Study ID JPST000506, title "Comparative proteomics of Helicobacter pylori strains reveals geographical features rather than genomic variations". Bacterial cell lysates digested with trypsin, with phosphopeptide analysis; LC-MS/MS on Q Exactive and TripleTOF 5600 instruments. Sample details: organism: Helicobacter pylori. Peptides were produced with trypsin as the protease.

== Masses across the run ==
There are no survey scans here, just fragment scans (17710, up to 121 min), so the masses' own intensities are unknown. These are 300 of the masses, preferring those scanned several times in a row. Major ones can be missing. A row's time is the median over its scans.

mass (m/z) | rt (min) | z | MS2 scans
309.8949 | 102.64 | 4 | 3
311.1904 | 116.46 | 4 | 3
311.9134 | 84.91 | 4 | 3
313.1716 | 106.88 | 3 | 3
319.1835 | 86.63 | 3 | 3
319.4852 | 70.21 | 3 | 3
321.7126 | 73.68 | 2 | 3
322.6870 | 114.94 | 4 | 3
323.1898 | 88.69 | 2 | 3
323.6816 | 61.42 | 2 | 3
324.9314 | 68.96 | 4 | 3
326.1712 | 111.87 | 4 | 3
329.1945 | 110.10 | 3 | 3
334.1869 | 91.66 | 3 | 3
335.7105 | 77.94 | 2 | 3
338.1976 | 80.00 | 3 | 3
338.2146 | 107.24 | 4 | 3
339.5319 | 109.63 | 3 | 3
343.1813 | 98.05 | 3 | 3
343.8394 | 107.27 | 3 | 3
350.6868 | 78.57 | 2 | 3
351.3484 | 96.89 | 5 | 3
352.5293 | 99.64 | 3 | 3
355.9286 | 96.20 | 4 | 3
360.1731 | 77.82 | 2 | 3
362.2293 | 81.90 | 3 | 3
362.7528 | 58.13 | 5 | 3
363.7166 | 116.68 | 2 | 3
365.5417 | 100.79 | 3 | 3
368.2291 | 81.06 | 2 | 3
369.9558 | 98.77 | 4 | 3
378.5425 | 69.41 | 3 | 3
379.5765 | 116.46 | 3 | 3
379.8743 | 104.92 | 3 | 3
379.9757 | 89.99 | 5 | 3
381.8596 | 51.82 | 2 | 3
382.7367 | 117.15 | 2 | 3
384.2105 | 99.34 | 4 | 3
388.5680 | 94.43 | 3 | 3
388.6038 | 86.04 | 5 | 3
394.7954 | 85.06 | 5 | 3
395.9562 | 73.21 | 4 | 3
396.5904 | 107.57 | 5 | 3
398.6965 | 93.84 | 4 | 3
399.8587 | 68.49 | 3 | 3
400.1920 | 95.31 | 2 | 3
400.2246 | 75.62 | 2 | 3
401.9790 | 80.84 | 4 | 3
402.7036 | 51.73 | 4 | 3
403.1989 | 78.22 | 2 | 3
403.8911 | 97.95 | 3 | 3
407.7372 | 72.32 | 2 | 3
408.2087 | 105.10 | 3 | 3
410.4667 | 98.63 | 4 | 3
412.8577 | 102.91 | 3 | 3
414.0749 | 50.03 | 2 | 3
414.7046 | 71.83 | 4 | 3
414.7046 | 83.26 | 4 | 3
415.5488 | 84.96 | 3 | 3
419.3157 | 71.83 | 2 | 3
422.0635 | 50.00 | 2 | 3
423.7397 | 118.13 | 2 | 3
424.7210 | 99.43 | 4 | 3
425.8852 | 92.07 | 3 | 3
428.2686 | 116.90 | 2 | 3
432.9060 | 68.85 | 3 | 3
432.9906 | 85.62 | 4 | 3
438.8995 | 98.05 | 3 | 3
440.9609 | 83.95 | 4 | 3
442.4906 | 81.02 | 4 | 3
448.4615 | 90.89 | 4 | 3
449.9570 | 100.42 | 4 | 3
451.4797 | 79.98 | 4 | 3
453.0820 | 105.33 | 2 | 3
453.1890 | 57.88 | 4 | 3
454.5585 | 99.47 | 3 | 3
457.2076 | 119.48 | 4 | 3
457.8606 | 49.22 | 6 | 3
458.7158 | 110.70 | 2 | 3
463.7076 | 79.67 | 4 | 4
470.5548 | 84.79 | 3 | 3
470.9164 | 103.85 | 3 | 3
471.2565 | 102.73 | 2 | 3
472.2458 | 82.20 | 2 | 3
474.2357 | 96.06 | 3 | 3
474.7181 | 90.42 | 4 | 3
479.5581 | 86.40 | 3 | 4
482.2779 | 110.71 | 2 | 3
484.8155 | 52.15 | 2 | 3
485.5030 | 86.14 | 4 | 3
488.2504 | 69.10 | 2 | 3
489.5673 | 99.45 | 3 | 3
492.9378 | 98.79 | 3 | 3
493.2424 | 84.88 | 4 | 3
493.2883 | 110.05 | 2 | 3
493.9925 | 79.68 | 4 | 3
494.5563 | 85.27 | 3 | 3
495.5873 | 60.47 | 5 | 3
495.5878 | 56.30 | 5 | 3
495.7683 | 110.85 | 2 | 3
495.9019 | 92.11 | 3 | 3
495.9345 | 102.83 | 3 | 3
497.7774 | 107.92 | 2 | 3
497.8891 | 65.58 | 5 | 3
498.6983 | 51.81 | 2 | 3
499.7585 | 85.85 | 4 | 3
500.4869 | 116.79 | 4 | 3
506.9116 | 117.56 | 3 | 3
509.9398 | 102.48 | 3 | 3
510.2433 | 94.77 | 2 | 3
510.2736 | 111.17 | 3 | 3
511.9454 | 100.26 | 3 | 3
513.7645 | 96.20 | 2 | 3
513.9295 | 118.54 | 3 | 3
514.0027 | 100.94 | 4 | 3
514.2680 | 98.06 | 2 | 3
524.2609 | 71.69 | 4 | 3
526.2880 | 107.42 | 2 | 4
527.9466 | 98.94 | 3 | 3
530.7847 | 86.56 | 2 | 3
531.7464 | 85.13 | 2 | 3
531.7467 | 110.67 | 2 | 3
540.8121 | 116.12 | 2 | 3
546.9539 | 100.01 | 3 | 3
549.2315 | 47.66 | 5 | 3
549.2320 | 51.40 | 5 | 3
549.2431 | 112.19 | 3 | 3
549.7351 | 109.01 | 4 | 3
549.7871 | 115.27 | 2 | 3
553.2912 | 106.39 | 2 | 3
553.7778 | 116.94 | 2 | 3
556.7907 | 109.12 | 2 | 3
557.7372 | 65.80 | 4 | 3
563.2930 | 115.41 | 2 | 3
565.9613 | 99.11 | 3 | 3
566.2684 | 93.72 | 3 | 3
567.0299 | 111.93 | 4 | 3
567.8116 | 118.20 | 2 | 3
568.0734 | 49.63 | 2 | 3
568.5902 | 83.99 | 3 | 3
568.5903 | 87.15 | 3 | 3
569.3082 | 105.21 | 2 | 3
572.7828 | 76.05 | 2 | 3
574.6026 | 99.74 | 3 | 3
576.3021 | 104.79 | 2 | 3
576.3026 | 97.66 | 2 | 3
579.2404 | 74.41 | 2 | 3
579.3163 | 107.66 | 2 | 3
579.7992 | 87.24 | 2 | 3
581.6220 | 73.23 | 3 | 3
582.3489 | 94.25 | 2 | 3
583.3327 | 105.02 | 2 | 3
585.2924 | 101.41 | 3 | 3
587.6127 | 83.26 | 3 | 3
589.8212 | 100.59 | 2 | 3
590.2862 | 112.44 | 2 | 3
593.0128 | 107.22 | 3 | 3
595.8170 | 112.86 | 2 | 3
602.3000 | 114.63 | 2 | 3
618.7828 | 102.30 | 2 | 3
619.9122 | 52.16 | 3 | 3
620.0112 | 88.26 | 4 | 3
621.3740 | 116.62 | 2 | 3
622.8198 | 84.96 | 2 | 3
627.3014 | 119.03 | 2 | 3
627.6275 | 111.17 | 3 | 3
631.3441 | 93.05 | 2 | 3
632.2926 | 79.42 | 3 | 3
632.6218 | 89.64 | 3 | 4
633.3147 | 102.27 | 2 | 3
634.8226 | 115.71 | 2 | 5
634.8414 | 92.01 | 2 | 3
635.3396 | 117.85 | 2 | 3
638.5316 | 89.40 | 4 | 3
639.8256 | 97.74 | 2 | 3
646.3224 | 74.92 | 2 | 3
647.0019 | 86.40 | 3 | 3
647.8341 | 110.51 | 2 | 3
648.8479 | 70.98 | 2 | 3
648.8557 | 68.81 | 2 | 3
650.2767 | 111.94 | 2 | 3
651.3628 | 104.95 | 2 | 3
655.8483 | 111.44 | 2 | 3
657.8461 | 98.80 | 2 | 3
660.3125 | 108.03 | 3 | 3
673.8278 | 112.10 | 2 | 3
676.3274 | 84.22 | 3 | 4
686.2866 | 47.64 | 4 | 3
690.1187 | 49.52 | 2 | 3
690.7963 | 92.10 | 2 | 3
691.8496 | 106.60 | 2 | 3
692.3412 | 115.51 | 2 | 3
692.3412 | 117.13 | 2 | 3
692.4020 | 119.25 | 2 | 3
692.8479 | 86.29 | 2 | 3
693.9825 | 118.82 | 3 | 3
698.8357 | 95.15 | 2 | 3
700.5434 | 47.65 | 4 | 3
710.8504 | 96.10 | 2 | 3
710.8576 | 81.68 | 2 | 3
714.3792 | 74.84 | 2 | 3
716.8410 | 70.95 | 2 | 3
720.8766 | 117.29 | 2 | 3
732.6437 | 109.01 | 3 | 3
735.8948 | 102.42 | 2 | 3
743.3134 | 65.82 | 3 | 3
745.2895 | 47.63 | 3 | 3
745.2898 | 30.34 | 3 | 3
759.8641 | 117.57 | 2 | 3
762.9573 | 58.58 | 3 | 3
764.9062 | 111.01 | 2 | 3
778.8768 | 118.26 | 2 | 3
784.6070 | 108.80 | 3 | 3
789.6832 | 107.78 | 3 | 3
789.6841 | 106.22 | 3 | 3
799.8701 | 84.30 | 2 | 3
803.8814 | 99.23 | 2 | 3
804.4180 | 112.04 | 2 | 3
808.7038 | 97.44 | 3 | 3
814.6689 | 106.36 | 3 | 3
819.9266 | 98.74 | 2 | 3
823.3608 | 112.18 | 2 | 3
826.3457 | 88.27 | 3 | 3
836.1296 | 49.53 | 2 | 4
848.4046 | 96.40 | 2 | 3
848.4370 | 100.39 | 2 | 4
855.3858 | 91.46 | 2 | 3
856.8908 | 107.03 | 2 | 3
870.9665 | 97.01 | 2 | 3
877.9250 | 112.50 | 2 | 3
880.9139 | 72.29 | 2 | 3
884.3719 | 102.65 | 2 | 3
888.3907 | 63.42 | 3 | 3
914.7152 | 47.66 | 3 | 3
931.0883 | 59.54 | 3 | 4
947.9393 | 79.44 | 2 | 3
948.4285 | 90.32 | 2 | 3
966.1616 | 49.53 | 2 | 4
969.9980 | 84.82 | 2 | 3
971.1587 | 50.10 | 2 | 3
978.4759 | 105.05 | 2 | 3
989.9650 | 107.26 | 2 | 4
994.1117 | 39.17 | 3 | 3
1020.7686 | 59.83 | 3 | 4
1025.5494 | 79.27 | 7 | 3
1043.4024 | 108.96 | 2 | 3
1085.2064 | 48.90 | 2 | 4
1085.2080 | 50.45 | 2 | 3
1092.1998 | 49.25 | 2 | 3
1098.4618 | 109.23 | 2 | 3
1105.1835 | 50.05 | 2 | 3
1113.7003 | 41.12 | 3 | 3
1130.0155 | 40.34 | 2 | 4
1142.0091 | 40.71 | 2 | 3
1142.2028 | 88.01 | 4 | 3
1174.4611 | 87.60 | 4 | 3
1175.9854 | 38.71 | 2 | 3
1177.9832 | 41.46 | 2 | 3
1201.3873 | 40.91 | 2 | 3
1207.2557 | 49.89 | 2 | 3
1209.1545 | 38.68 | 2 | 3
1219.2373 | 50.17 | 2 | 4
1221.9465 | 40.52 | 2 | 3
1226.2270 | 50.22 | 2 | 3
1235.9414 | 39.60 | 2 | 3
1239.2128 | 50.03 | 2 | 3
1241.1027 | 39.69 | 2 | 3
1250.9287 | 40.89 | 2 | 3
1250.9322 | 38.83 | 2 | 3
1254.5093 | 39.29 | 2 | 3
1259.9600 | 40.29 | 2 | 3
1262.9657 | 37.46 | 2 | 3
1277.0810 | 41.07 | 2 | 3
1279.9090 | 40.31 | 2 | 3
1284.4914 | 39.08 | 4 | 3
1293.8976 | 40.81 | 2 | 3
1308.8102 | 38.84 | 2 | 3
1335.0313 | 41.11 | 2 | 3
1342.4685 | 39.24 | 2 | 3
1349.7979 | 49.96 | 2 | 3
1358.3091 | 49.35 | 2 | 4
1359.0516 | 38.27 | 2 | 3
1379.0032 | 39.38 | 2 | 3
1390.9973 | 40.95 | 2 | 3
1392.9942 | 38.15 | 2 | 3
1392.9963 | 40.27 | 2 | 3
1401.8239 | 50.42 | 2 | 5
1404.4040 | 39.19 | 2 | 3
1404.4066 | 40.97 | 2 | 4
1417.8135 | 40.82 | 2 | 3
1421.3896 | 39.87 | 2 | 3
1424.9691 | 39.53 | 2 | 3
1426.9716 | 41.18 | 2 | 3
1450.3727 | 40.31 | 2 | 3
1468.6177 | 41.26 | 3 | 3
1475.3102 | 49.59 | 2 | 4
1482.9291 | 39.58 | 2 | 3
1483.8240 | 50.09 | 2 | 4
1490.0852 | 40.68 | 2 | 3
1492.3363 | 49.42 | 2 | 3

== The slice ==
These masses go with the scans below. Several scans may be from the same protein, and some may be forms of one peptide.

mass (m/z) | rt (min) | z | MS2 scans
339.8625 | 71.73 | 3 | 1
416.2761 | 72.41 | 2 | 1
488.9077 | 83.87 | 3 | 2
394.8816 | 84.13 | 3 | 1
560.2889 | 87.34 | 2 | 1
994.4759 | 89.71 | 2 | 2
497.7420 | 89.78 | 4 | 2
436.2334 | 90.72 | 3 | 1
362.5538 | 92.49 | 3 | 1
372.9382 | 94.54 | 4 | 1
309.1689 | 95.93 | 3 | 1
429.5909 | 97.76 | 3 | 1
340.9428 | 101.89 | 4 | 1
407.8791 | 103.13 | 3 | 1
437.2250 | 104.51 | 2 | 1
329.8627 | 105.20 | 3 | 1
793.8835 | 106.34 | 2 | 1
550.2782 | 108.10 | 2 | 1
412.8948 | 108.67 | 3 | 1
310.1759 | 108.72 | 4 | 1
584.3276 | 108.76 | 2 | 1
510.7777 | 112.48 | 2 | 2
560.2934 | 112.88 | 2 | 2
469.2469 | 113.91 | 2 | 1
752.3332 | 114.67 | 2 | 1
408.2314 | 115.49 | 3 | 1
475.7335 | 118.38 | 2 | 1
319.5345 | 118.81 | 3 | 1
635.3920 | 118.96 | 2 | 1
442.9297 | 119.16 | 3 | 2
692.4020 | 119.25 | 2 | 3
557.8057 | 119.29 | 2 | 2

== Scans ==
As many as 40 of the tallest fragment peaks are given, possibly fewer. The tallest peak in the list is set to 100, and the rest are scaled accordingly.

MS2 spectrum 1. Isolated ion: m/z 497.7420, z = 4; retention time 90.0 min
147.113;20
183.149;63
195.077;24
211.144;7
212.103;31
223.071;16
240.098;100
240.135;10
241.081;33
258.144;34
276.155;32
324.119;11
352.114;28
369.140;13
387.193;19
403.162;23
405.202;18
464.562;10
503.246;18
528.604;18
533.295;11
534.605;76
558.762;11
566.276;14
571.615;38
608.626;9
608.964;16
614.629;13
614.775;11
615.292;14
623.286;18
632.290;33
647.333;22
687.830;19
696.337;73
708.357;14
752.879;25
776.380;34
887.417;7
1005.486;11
Peak assignments:
y1	147.113
internal PI-CO	183.149
internal PI	211.144
b2-H2O	240.098
b2-NH3	241.081
y2-H2O	258.144
y2	276.155
b3-H2O	369.140
y3-H2O	387.193
y3	405.202
y11(3+)	464.562
y8(2+)	503.246
y4	533.295
y13(3+)	534.605
y9-H2O(2+)	558.762
b14(3+)	571.615
b15(3+)	614.629
y10-H2O(2+)	623.286
y10(2+)	632.290
y5	647.333
y11-NH3(2+)	687.830
y11(2+)	696.337
b6-NH3	708.357
y12(2+)	752.879
y6	776.380
y7-NH3	887.417
y8	1005.486
Ranking:
1. EQEPIKEETQENKEEK | confident, 99%
Protein: Poly E-rich protein (F7218_01085, A0A7K1NYI8)

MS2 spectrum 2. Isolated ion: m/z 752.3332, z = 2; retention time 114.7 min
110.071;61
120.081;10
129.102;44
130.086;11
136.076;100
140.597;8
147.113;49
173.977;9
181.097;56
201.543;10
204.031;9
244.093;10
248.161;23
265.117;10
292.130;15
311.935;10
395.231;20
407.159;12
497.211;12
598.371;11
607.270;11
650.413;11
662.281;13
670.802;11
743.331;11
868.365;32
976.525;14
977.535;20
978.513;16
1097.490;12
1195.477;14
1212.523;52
Peak assignments:
Imm-F	120.081
y1-H2O	129.102
y1-NH3	130.086
Imm-Y	136.076
y1	147.113
internal QD	244.093
y2	248.161
b2	292.130
y3	395.231
b3	407.159
y11-NH3(2+)	662.281
y11(2+)	670.802
precursor-H2O(2+)	743.331
y7	868.365
y9	1097.490
y10	1212.523
Ranking:
1. YQDTKNDEDFTK | confident, 99%
Protein: Thioredoxin fold domain-containing protein (HGK51_05095, A0ABD7CDU5)

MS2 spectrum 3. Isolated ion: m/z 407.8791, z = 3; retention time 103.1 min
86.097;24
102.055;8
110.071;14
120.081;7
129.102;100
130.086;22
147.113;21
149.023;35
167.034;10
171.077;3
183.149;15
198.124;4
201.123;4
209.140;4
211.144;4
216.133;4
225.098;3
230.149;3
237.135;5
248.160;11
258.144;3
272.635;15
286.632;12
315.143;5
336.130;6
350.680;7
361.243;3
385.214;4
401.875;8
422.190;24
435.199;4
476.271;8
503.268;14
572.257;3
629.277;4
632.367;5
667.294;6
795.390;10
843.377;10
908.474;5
Peak assignments:
Imm-L/I	86.097
a1	102.055
Imm-H	110.071
y1-H2O	129.102
y1-NH3	130.086
y1	147.113
internal HV-CO	209.140
internal SH	225.098
y2-H2O	230.149
internal HV	237.135
y2	248.160
b5-H2O(2+)	286.632
b6-H2O(2+)	315.143
b3-H2O	336.130
y3	361.243
y7(2+)	385.214
precursor-H2O(3+)	401.875
b8-H2O(2+)	422.190
b4-H2O	435.199
y4	476.271
b5-H2O	572.257
b6-H2O	629.277
y6	632.367
b8-H2O	843.377
Ranking:
1. ESHVHGVDITK | confident, 99%
Protein: Inosine-5'-monophosphate dehydrogenase (guaB, P56088)

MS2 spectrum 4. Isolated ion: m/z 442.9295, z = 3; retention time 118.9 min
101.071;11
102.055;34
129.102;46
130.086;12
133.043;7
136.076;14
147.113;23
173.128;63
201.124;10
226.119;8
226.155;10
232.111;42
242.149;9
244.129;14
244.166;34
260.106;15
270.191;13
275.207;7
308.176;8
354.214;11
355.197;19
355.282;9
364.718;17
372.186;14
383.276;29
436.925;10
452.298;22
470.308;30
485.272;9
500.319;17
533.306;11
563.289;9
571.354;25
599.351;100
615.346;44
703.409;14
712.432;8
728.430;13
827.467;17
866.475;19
Peak assignments:
Imm-Q	101.071
Imm-E	102.055
y1-H2O	129.102
y1-NH3	130.086
y1	147.113
internal IS-CO	173.128
internal IS	201.124
internal QP	226.119
y2-H2O	226.155
y4-NH3(2+)	242.149
internal DK	244.129
y2	244.166
b2	270.191
y5(2+)	308.176
y3-H2O	354.214
y3-NH3	355.197
a3	355.282
y6(2+)	364.718
internal DKQ	372.186
b3	383.276
precursor-H2O(3+)	436.925
b4-H2O	452.298
b4	470.308
internal IDKQ	485.272
y4	500.319
b9-H2O(2+)	533.306
a5	571.354
b5	599.351
y5	615.346
b6	712.432
y6	728.430
b7	827.467
Ranking:
1. RIISEIDKQPK | confident, 99%
Protein: Putative peptidyl-prolyl cis-trans isomerase jhp_0161 (jhp_0161, Q9ZMQ7) (or a close relative)

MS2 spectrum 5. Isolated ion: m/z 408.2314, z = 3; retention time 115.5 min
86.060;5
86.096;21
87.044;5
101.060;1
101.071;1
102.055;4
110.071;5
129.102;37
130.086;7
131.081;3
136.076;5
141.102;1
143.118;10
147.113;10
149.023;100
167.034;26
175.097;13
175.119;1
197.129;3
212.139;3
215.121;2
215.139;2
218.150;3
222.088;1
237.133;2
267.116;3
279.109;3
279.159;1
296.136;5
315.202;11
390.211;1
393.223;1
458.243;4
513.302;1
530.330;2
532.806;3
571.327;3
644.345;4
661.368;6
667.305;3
Peak assignments:
Imm-L/I	86.096
Imm-E	102.055
Imm-H	110.071
y1-H2O	129.102
y1-NH3	130.086
a1	131.081
y1	147.113
y2	218.150
b2	296.136
y3	315.202
y9(2+)	532.806
b5	667.305
Ranking:
1. (+57.02)-THLEELKPAK | likely, 75%
2. TH(+57.02)LEELKPAK | unlikely, 10%
Protein: Ribosome-binding ATPase YchF (ychF, A0AAE7P4H9)

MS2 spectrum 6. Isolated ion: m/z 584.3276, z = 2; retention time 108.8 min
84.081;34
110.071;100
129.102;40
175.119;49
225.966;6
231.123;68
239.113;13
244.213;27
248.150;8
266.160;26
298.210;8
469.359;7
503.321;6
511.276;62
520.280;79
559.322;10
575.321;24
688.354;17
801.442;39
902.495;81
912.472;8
Peak assignments:
Imm-K-NH3	84.081
Imm-H	110.071
y1	175.119
internal HT	239.113
b2-H2O	248.150
b2	266.160
y9-H2O(2+)	511.276
y9(2+)	520.280
y5	559.322
precursor-H2O(2+)	575.321
y6	688.354
y7	801.442
y8	902.495
Ranking:
1. KHTIEAVVDR | confident, 99%
Protein: UvrABC system protein A (uvrA, P56474)

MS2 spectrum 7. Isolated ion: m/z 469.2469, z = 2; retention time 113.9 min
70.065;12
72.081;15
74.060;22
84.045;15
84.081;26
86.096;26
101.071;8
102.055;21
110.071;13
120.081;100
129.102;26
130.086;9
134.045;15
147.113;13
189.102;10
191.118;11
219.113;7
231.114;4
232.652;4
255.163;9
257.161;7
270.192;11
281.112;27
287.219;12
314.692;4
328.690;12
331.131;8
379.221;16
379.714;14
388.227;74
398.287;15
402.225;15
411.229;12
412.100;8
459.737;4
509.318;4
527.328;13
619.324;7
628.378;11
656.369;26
Peak assignments:
Imm-E-H2O	84.045
Imm-K-NH3	84.081
Imm-L/I	86.096
Imm-E	102.055
Imm-F	120.081
y1	134.045
b4-H2O(2+)	255.163
b2	270.192
y2	281.112
b5(2+)	328.690
b3	398.287
b6(2+)	402.225
precursor-H2O(2+)	459.737
b4-H2O	509.318
b4	527.328
a5	628.378
b5	656.369
Ranking:
1. RLKEEFD isolated at M+1 | probable, 95%
Protein: DNA ligase (ligA, A0A7K1P1I3)

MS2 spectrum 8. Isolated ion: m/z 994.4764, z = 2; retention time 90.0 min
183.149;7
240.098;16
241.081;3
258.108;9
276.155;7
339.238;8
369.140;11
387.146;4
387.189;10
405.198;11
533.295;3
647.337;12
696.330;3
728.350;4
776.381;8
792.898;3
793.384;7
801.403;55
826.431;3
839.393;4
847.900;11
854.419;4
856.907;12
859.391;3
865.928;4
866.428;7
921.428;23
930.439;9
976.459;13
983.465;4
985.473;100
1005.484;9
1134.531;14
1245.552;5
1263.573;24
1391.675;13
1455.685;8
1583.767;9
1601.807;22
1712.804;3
Same neutral mass as scan 1, in a different charge state and at about the same time. Shared peaks include that scan's y2, y3, y4, y5, y6, y8 and y11(2+).
Peak assignments:
b2-H2O	240.098
b2-NH3	241.081
b2	258.108
y2	276.155
internal PIK	339.238
b3-H2O	369.140
b3	387.146
y3-H2O	387.189
y3	405.198
y4	533.295
y5	647.337
y11(2+)	696.330
y6	776.381
y13-NH3(2+)	792.898
y13(2+)	801.403
a7	826.431
b14-H2O(2+)	847.900
b7	854.419
b14(2+)	856.907
y14(2+)	865.928
y14(2+) M+1	866.428
b15(2+)	921.428
b8	983.465
precursor-H2O(2+)	985.473
y8	1005.484
y9	1134.531
y10-H2O	1245.552
y10	1263.573
y11	1391.675
b12	1455.685
b13	1583.767
y13	1601.807
b14	1712.804
Ranking:
1. EQEPIKEETQENKEEK | confident, 99%
Protein: Poly E-rich protein (F7218_01085, A0A7K1NYI8)

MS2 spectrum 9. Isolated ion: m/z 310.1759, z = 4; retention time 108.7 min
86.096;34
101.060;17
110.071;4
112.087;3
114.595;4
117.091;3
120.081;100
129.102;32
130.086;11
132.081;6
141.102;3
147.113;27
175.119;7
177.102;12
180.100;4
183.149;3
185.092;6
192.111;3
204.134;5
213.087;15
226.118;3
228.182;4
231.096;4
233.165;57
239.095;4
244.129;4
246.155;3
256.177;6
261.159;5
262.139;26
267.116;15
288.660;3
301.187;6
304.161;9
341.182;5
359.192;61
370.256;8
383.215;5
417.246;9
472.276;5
Peak assignments: no assignments
Ranking: unassigned

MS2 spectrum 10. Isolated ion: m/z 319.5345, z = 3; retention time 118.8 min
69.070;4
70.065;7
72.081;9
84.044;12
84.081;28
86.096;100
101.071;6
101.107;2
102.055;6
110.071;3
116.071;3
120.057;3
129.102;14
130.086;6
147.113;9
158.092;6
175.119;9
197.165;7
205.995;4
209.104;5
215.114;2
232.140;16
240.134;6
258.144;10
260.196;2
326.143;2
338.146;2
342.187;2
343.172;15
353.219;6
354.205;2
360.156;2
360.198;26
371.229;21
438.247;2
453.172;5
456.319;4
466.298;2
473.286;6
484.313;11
Peak assignments:
Imm-E-H2O	84.044
Imm-K-NH3	84.081
Imm-L/I	86.096
Imm-Q	101.071
a1	101.107
Imm-E	102.055
y1-NH3	158.092
y1	175.119
y2-NH3	215.114
y2	232.140
b2-H2O	240.134
b2	258.144
y3-H2O	342.187
y3-NH3	343.172
b3-H2O	353.219
b3-NH3	354.205
y3	360.198
b3	371.229
a4	456.319
b4-H2O	466.298
y4	473.286
b4	484.313
Ranking:
1. KEIILQGR | confident, 99%
Protein: Phosphoenolpyruvate synthase (ppsA, Q9ZMV4)

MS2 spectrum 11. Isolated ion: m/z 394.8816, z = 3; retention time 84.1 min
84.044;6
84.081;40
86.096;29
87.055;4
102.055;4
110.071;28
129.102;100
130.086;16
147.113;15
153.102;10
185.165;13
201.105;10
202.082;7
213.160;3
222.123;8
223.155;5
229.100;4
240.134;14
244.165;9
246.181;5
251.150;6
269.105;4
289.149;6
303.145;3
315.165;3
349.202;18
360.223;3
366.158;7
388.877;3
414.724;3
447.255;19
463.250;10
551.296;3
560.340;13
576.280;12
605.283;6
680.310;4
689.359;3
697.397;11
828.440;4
Peak assignments:
Imm-E-H2O	84.044
Imm-K-NH3	84.081
Imm-L/I	86.096
Imm-N	87.055
a1	102.055
Imm-H	110.071
y1-H2O	129.102
y1-NH3	130.086
y1	147.113
internal PM-CO	201.105
internal SN	202.082
internal HI-CO	223.155
internal PM	229.100
b2-H2O	240.134
y2	246.181
internal HI	251.150
internal MH	269.105
b5-H2O(2+)	303.145
internal ISN	315.165
y6(2+)	349.202
y3	360.223
internal PMH	366.158
precursor-H2O(3+)	388.877
y7(2+)	414.724
y4	447.255
y8(2+)	463.250
y5	560.340
b5-H2O	605.283
y6	697.397
y7	828.440
Ranking:
1. EKPMHISNVK | confident, 99%
Protein: Large ribosomal subunit protein uL24 (rplX, P56049)

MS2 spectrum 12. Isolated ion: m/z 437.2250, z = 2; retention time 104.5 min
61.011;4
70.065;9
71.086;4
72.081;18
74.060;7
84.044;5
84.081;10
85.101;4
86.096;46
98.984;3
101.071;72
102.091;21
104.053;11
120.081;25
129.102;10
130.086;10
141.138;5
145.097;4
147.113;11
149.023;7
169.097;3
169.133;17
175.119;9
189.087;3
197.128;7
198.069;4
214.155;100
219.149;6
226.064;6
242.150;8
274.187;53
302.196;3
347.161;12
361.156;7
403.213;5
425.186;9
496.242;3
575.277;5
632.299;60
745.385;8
Peak assignments:
Imm-E-H2O	84.044
Imm-K-NH3	84.081
Imm-L/I	86.096
a1	101.071
y1-H2O	129.102
y1-NH3	130.086
y1	147.113
a2	214.155
b2	242.150
y5	575.277
y6	632.299
y7	745.385
Ranking:
1. QIGEANNK | unlikely, 25%
2. QGIEANNK | unlikely, 15%

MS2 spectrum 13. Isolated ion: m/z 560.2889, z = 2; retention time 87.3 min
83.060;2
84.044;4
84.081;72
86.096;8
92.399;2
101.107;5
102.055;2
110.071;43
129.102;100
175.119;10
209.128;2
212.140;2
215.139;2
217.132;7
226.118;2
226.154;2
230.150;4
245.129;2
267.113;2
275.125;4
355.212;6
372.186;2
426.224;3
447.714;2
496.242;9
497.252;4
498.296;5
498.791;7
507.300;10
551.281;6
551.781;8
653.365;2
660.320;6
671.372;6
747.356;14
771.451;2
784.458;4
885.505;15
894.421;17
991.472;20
Peak assignments:
Imm-K-NH3	84.081
a1	101.107
Imm-H	110.071
y1	175.119
b2-NH3	209.128
b2	226.154
b3-H2O	355.212
y3	426.224
y7(2+)	447.714
y8(2+)	496.242
y4	497.252
precursor-H2O(2+)	551.281
precursor-H2O(2+) M+1	551.781
y5	660.320
y6	747.356
y7	894.421
y8	991.472
Ranking:
1. KPFSYANHR | confident, 99%
Protein: a variant or close relative of Histidine--tRNA ligase (hisS, P56455)

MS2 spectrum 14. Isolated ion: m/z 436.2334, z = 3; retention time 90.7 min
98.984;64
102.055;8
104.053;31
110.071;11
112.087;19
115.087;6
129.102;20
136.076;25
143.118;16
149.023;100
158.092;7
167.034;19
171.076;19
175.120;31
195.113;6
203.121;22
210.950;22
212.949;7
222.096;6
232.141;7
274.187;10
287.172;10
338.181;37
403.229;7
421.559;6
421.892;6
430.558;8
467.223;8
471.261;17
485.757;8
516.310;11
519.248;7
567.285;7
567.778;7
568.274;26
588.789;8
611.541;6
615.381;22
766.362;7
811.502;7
Peak assignments:
Imm-E	102.055
Imm-R-NH3	112.087
Imm-Y	136.076
y1-NH3	158.092
y1	175.120
y2	338.181
precursor-NH3(3+)	430.558
y3	467.223
y8(2+)	519.248
y4	568.274
y9-NH3(2+)	588.789
y6	766.362
Ranking:
1. LRDRPTTEYR | confident, 99%
Protein: HNH endonuclease (EC574_03115, A0A438ZKG2)

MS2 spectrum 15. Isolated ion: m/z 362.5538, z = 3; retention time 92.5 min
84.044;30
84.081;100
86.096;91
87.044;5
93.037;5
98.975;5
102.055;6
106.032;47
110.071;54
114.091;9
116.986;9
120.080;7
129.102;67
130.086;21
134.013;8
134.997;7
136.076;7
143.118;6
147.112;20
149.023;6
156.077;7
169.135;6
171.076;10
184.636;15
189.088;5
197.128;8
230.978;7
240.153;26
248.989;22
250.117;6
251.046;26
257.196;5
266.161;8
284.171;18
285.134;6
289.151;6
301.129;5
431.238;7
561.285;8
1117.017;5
Peak assignments:
Imm-E-H2O	84.044
Imm-K-NH3	84.081
Imm-L/I	86.096
Imm-E	102.055
Imm-H	110.071
Imm-F	120.080
b2(2+)	129.102
y1-NH3	130.086
y1	147.112
b2	257.196
y2-H2O	266.161
y2	284.171
internal FH	285.134
y3	431.238
Ranking:
1. KKGVELFHK | likely, 65%
Protein: ABC transporter substrate-binding protein (HG562_07875, A0AAE7TS00), if the peptide is right

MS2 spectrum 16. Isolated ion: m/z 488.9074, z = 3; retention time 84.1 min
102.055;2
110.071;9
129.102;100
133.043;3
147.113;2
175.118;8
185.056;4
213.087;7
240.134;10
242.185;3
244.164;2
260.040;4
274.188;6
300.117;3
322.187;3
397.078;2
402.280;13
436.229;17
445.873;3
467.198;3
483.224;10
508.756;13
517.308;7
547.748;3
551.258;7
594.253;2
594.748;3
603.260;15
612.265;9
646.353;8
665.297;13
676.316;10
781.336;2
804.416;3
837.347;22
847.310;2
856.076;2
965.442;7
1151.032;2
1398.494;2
Peak assignments:
Imm-E	102.055
y1	175.118
b2	242.185
y2	322.187
y3	436.229
y8(2+)	483.224
y9(2+)	547.748
y4	551.258
y10-H2O(2+)	603.260
y10(2+)	612.265
y5	665.297
y11(2+)	676.316
y7	837.347
y8	965.442
Ranking:
1. LKEEKGDNDNFR | confident, 99%
Protein: Urease subunit beta (ureB, P69996)

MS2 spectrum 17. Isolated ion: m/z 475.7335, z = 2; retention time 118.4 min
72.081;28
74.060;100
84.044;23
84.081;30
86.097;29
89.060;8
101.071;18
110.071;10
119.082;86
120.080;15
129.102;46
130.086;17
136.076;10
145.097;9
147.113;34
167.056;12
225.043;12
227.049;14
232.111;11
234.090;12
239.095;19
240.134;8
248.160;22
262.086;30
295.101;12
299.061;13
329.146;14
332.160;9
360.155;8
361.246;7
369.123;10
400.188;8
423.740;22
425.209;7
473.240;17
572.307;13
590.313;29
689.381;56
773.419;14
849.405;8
Peak assignments:
Imm-V	72.081
a1	74.060
Imm-K-NH3	84.081
Imm-L/I	86.097
y1-H2O	129.102
y1-NH3	130.086
y1	147.113
a2	234.090
y2	248.160
b2	262.086
internal VDN	329.146
y3	361.246
y7(2+)	425.209
y5-H2O	572.307
y5	590.313
y6	689.381
y7	849.405
Ranking:
1. TC(+57.02)VDNLTK | confident, 99%
Protein: Methyl-accepting chemotaxis protein (F7218_01955, A0A7K1NZ06)

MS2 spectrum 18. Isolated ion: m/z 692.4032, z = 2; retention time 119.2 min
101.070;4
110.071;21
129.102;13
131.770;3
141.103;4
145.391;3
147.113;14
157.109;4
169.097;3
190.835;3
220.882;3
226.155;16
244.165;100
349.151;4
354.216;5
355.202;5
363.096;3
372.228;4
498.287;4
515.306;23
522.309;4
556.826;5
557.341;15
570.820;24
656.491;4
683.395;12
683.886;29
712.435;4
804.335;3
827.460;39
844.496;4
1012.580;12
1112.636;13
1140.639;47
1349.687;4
Relative to scan 4, this peptide measures about 57.03 Da heavier. Recurring here: that scan's b6, b7, y1 and y2. Moved by the same mass: that scan's y4 to 557.341.
Peak assignments:
Imm-Q	101.070
y1-H2O	129.102
y1	147.113
y2-H2O	226.155
y2	244.165
y3-H2O	354.216
y3	372.228
y4	557.341
b9(2+)	570.820
precursor-H2O(2+)	683.395
precursor-NH3(2+)	683.886
b6	712.435
b7	827.460
b8	1012.580
a9	1112.636
b9	1140.639
Ranking:
1. RIISEIDK(+57.02)QPK | probable, 90%
Protein: Putative peptidyl-prolyl cis-trans isomerase jhp_0161 (jhp_0161, Q9ZMQ7) (or a close relative)

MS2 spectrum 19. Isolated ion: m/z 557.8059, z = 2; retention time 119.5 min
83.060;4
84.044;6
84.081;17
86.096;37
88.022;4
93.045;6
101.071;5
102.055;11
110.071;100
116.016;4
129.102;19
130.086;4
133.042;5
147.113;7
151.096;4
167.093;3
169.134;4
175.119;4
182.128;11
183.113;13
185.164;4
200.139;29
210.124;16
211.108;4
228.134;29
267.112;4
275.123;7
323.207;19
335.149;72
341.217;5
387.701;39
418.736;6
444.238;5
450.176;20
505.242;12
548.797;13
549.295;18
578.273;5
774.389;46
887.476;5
Peak assignments:
Imm-Q-NH3	84.044
Imm-K-NH3	84.081
Imm-L/I	86.096
a1	101.071
Imm-C(cam)	133.042
y1	175.119
a2	200.139
b2-H2O	210.124
b2-NH3	211.108
b2	228.134
b3-H2O	323.207
y2	335.149
b3	341.217
y6(2+)	387.701
y7(2+)	444.238
y3	450.176
precursor-H2O(2+)	548.797
precursor-NH3(2+)	549.295
y4	578.273
y6	774.389
y7	887.476
Ranking:
1. QVLPVKN(+0.98)C(+57.02)R | confident, 99%
Protein: Urease subunit beta (ureB, P69996)

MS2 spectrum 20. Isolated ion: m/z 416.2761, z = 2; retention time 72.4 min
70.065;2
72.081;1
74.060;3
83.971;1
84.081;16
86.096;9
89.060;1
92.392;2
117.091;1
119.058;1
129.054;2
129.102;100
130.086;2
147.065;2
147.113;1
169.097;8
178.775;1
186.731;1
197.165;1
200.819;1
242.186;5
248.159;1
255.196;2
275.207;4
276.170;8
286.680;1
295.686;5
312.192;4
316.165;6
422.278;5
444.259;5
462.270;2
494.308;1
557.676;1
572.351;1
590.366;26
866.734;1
Peak assignments:
Imm-P	70.065
Imm-K-NH3	84.081
Imm-L/I	86.096
y1-H2O	129.102
y1-NH3	130.086
y1	147.113
b2	242.186
y2	275.207
y5(2+)	295.686
internal PAF	316.165
y3	422.278
internal KPAF	444.259
y5	590.366
Ranking:
1. LKPAFKK | likely, 65%

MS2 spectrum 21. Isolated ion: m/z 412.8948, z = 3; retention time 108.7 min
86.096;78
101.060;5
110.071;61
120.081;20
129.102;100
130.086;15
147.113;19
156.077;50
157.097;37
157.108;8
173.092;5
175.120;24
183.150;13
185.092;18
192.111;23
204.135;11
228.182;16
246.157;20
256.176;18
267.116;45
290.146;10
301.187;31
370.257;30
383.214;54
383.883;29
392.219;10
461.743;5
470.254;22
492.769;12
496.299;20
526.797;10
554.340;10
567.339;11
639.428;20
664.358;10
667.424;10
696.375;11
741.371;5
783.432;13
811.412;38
Peak assignments:
Imm-L/I	86.096
Imm-H	110.071
a2	157.097
y1-H2O	157.108
y1	175.120
b2	185.092
y3(2+)	192.111
y2	246.157
y3	383.214
y10(3+)	383.883
y8-NH3(2+)	461.743
y8(2+)	470.254
y4	496.299
y9(2+)	526.797
y5	567.339
y6	696.375
b7	741.371
y7	811.412
Ranking:
1. SPLKDEAIHAR | confident, 99%
Protein: a variant or close relative of DNA polymerase III subunit delta (BB406_04675, A0AAE5U7C6)

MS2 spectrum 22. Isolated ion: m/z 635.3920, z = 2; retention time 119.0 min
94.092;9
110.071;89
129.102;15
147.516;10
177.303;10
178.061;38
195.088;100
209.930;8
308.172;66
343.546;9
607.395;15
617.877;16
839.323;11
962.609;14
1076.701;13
Peak assignments:
Imm-H	110.071
y1-H2O	129.102
b2	195.088
b3	308.172
y5	607.395
y8	962.609
Ranking:
1. GHLLNKPLLHK | probable, 90%
Protein: ABC transporter permease (HG562_07950, A0A0J8H9C8)

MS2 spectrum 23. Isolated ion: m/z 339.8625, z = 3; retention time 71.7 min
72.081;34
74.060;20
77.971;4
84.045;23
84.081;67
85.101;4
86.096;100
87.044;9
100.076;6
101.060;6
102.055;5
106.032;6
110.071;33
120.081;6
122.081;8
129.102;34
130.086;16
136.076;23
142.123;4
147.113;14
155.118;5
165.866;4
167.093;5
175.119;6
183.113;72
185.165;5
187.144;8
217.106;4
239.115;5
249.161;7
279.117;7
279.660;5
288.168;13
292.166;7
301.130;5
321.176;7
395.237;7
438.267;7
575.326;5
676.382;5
Peak assignments:
Imm-V	72.081
y1(2+)	74.060
Imm-E-H2O	84.045
Imm-K-NH3	84.081
Imm-L/I	86.096
a1	102.055
Imm-H	110.071
y1-H2O	129.102
y1-NH3	130.086
Imm-Y	136.076
y1	147.113
internal TH	239.115
y4-NH3(2+)	279.660
y4(2+)	288.168
internal YK	292.166
internal HY	301.130
y6(2+)	395.237
y3	438.267
y4	575.326
y5	676.382
Ranking:
1. EVITHYKK | probable, 90%
Protein: Serine--tRNA ligase (serS, A0ABD7CET9)

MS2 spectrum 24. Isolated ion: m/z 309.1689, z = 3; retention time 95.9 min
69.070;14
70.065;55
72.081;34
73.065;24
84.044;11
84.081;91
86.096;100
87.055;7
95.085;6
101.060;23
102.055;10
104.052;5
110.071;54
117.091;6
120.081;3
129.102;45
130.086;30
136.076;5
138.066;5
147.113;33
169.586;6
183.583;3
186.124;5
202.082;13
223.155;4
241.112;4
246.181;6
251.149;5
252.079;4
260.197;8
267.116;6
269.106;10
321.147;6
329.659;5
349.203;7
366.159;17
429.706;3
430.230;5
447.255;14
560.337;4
Compared with scan 11, this peptide measures about 257.14 Da lighter. Shared peaks include that scan's y1, y2, y4, y5 and y6(2+).
Peak assignments:
Imm-P	70.065
Imm-V	72.081
Imm-K-NH3	84.081
Imm-L/I	86.096
Imm-N	87.055
Imm-M	104.052
Imm-H	110.071
y1-H2O	129.102
y1-NH3	130.086
y1	147.113
b3(2+)	183.583
internal SN	202.082
internal HI-CO	223.155
internal MH-CO	241.112
y2	246.181
internal HI	251.149
internal MH	269.106
y6(2+)	349.203
b3	366.159
y4-NH3	430.230
y4	447.255
y5	560.337
Ranking:
1. PMHISNVK | confident, 99%
Protein: Large ribosomal subunit protein uL24 (rplX, P56049)

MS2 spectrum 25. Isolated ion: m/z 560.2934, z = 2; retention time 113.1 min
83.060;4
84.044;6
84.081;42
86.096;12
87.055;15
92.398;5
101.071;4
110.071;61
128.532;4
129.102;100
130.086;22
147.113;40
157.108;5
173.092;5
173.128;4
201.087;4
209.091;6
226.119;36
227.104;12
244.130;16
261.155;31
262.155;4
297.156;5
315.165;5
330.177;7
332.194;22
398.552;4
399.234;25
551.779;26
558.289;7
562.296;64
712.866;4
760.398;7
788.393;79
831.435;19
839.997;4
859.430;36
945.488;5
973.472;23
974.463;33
Peak assignments:
Imm-E-H2O	84.044
Imm-K-NH3	84.081
Imm-L/I	86.096
Imm-N	87.055
y1-H2O	129.102
y1-NH3	130.086
y1	147.113
internal EA-CO	173.092
internal EA	201.087
internal PE-H2O	209.091
internal PE	227.104
y2-NH3	244.130
y2	261.155
y3-NH3	315.165
b5(2+)	330.177
y3	332.194
b3	399.234
precursor-NH3(2+)	551.779
y5	558.289
b4	562.296
a6	760.398
b6	788.393
a7	831.435
b7	859.430
b8	973.472
Ranking:
1. RIEYPEANK | confident, 99%
Protein: Inosine-5'-monophosphate dehydrogenase (guaB, P56088)

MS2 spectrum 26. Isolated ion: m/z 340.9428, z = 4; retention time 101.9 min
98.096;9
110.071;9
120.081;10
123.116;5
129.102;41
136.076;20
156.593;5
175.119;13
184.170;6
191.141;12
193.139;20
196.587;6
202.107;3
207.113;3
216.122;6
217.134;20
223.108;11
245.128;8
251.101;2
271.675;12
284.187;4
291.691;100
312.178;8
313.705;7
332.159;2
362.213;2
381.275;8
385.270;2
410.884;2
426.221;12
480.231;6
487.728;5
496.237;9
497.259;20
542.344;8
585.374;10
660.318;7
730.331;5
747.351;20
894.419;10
Compared with scan 13, this peptide measures about 241.18 Da heavier. Shared peaks include that scan's y1, y3, y4, y5, y6, y7 and y8(2+).
Peak assignments:
Imm-H	110.071
Imm-F	120.081
Imm-Y	136.076
y2(2+)	156.593
y1	175.119
y2	312.178
internal PFS	332.159
y3	426.221
y4-NH3	480.231
y8-NH3(2+)	487.728
y8(2+)	496.237
y4	497.259
y5	660.318
y6-NH3	730.331
y6	747.351
y7	894.419
Ranking:
1. IKKPFSYANHR | confident, 99%
Protein: a variant or close relative of Histidine--tRNA ligase (hisS, P56455)

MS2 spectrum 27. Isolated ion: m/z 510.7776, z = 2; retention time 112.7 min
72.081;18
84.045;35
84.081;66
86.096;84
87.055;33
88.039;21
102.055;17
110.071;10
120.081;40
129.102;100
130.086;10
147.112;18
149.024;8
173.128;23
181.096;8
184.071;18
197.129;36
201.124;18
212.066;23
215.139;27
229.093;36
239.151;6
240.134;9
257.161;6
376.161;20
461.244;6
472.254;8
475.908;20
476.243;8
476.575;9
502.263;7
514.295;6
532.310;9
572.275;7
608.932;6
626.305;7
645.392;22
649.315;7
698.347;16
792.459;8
Peak assignments:
Imm-E-H2O	84.045
Imm-K-NH3	84.081
Imm-L/I	86.096
a1	87.055
Imm-E	102.055
Imm-F	120.081
y1-H2O	129.102
y1-NH3	130.086
y1	147.112
b2-NH3	212.066
b2	229.093
b3	376.161
precursor-NH3(2+)	502.263
y4-H2O	514.295
y4	532.310
y5	645.392
y6	792.459
Ranking:
1. NNFLEQKK | probable, 95%
Protein: Bifunctional DNA-directed RNA polymerase subunit beta-beta' (rpoBC, O25806)

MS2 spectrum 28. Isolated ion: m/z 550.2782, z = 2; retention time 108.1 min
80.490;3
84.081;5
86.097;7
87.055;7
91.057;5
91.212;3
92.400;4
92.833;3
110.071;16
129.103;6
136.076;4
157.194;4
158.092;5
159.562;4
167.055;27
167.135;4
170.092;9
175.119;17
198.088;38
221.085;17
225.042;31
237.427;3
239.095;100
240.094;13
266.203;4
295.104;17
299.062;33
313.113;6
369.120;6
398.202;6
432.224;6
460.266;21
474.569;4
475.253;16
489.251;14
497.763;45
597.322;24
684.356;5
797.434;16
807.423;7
Peak assignments: no assignments
Ranking: unassigned

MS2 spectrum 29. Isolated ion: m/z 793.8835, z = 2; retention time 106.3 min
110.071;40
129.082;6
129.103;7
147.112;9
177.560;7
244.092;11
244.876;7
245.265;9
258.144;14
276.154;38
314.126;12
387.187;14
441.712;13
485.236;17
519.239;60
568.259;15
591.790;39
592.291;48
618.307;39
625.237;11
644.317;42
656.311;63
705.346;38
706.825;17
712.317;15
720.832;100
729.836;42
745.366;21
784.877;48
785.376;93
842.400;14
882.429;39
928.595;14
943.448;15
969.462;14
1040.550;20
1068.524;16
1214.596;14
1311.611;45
Peak assignments:
Imm-H	110.071
y1-H2O	129.103
y1	147.112
internal NE	244.092
y2-H2O	258.144
y2	276.154
y3-H2O	387.187
b7(2+)	441.712
b8(2+)	485.236
y4	519.239
b10(2+)	591.790
b10(2+) M+1	592.291
y5	618.307
b5	644.317
b11(2+)	656.311
y6	705.346
b12-NH3(2+)	712.317
b12(2+)	720.832
b6	745.366
precursor-H2O(2+)	784.877
precursor-NH3(2+)	785.376
y7	842.400
b7	882.429
y8	943.448
b8	969.462
b9	1068.524
b11	1311.611
Ranking:
1. MRNELTHSVNEEK | confident, 98%
Protein: Flagellar assembly protein FliH (B0X41_00695, A0AB36KE81)

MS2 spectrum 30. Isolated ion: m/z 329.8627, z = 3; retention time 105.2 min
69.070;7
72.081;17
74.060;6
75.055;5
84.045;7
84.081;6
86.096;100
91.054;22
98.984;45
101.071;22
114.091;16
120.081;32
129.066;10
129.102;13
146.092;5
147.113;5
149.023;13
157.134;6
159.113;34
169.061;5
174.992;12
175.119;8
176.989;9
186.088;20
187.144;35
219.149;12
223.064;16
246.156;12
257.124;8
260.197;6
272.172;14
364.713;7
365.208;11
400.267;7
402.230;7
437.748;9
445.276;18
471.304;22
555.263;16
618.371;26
Peak assignments:
Imm-Q-NH3	84.045
Imm-K-NH3	84.081
Imm-L/I	86.096
Imm-Q	101.071
Imm-F	120.081
a2	157.134
y1	175.119
internal AGQ	257.124
y2	272.172
y6-NH3(2+)	365.208
y3	400.267
y7(2+)	402.230
y8(2+)	437.748
y4	471.304
y5	618.371
Ranking:
1. IAGQFAKPR | confident, 99%
Protein: Phospho-2-dehydro-3-deoxyheptonate aldolase (HGK51_00620, A0ABD7CAH2)

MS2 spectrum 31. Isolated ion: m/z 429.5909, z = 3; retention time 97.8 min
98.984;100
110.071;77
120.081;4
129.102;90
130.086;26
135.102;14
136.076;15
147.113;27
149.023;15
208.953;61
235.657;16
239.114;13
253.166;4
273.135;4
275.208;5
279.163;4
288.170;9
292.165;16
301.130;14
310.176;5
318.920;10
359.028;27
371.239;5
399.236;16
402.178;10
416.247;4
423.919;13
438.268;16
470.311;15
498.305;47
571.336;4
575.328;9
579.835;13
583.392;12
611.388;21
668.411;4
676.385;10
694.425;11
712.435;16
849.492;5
Compared with scan 23, the neutral mass is about 269.19 Da heavier. Shared peaks include that scan's y1, y3, y4, y4(2+) and y5.
Peak assignments:
Imm-H	110.071
y1-H2O	129.102
y1-NH3	130.086
Imm-Y	136.076
y1	147.113
internal TH	239.114
b2-NH3	253.166
internal HY-CO	273.135
y2	275.208
y4(2+)	288.170
internal YK	292.165
internal HY	301.130
a3	371.239
b3	399.236
internal THY	402.178
b7-H2O(2+)	416.247
precursor-NH3(3+)	423.919
y3	438.268
a4	470.311
b4	498.305
y4	575.328
a5	583.392
b5	611.388
y5	676.385
b6-H2O	694.425
b6	712.435
b7	849.492
Ranking:
1. LREVITHYKK | confident, 99%
Protein: Serine--tRNA ligase (serS, A0ABD7CET9)

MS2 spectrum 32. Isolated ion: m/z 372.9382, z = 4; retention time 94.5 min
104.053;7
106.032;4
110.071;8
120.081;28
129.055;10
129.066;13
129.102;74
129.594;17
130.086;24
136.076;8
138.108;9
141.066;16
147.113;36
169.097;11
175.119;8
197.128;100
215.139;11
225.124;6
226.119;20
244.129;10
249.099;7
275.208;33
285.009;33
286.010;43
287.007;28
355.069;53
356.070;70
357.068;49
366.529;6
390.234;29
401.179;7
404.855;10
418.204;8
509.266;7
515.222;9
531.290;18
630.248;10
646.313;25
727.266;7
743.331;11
Peak assignments:
y1-H2O	129.102
y2-NH3(2+)	129.594
y1-NH3	130.086
y2(2+)	138.108
y1	147.113
a2	215.139
b2-H2O	225.124
y2	275.208
y3	390.234
y8(2+)	509.266
Ranking:
1. ELNDERDNIDKK | probable, 90%
Protein: Thioredoxin fold domain-containing protein (HGK51_05095, A0ABD7CDU5)

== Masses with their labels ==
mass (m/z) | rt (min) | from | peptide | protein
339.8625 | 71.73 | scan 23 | EVITHYKK | serS
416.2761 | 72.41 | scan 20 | LKPAFKK (uncertain) | -
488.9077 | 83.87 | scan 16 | LKEEKGDNDNFR | ureB
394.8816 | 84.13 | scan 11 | EKPMHISNVK | rplX
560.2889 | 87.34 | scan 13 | KPFSYANHR | a variant or close relative of hisS
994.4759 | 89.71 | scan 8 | EQEPIKEETQENKEEK | Poly E-rich protein (A0A7K1NYI8)
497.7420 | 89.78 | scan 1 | EQEPIKEETQENKEEK | Poly E-rich protein (A0A7K1NYI8)
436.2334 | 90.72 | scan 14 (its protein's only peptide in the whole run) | LRDRPTTEYR | HNH endonuclease (A0A438ZKG2) (rests on one peptide)
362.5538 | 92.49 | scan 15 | KKGVELFHK (uncertain) | ABC transporter substrate-binding protein (A0AAE7TS00), if the peptide is right
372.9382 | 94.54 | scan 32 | ELNDERDNIDKK | Thioredoxin fold domain-containing protein (A0ABD7CDU5)
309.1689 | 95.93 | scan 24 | PMHISNVK | rplX
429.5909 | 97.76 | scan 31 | LREVITHYKK | serS
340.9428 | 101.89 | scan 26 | IKKPFSYANHR | a variant or close relative of hisS
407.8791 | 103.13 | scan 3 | ESHVHGVDITK | guaB
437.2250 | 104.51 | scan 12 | QIGEANNK (only a guess) | -
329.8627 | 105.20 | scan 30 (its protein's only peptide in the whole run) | IAGQFAKPR | Phospho-2-dehydro-3-deoxyheptonate aldolase (A0ABD7CAH2) (rests on one peptide)
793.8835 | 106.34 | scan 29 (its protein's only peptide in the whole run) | MRNELTHSVNEEK | Flagellar assembly protein FliH (A0AB36KE81) (rests on one peptide)
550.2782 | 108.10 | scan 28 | no label | -
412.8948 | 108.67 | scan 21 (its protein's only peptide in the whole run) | SPLKDEAIHAR | a variant or close relative of DNA polymerase III subunit delta (A0AAE5U7C6) (rests on one peptide)
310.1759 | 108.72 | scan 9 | no label | -
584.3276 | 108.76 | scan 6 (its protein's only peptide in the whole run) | KHTIEAVVDR | uvrA (rests on one peptide)
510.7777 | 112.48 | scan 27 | NNFLEQKK | rpoBC
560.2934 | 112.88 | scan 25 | RIEYPEANK | guaB
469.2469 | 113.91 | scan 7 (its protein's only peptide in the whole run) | RLKEEFD isolated at M+1 | ligA (rests on one peptide)
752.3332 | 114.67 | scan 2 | YQDTKNDEDFTK | Thioredoxin fold domain-containing protein (A0ABD7CDU5)
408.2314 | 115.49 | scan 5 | (+57.02)-THLEELKPAK (site uncertain) | ychF
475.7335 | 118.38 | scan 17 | TC(+57.02)VDNLTK | Methyl-accepting chemotaxis protein (A0A7K1NZ06)
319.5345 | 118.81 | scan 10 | KEIILQGR | ppsA
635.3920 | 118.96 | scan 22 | GHLLNKPLLHK | ABC transporter permease (A0A0J8H9C8)
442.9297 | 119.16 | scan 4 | RIISEIDKQPK | jhp_0161 (or a close relative)
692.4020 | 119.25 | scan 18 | RIISEIDK(+57.02)QPK | jhp_0161 (or a close relative)
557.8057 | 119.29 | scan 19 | QVLPVKN(+0.98)C(+57.02)R | ureB

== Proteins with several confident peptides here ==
- Scans 2 and 32: 2 peptides of Thioredoxin fold domain-containing protein (HGK51_05095, A0ABD7CDU5). These scans cover residues 47-58 and 194-205 of its 223 residues.
- Scans 3 and 25: 2 peptides of Inosine-5'-monophosphate dehydrogenase (guaB, P56088). These scans cover residues 202-210 and 464-474 of its 481 residues.
- Scans 11 and 24: 2 peptides of Large ribosomal subunit protein uL24 (rplX, P56049). These scans cover residues 62-71 of its 73 residues.
- Scans 13 and 26: 2 peptides of Histidine--tRNA ligase (hisS, P56455) or of its close relatives.
- Scans 16 and 19: 2 peptides of Urease subunit beta (ureB, P69996). These scans cover residues 390-401 and 512-520 of its 569 residues.
- Scans 23 and 31: 2 peptides of Serine--tRNA ligase (serS, A0ABD7CET9). These scans cover residues 32-41 of its 415 residues.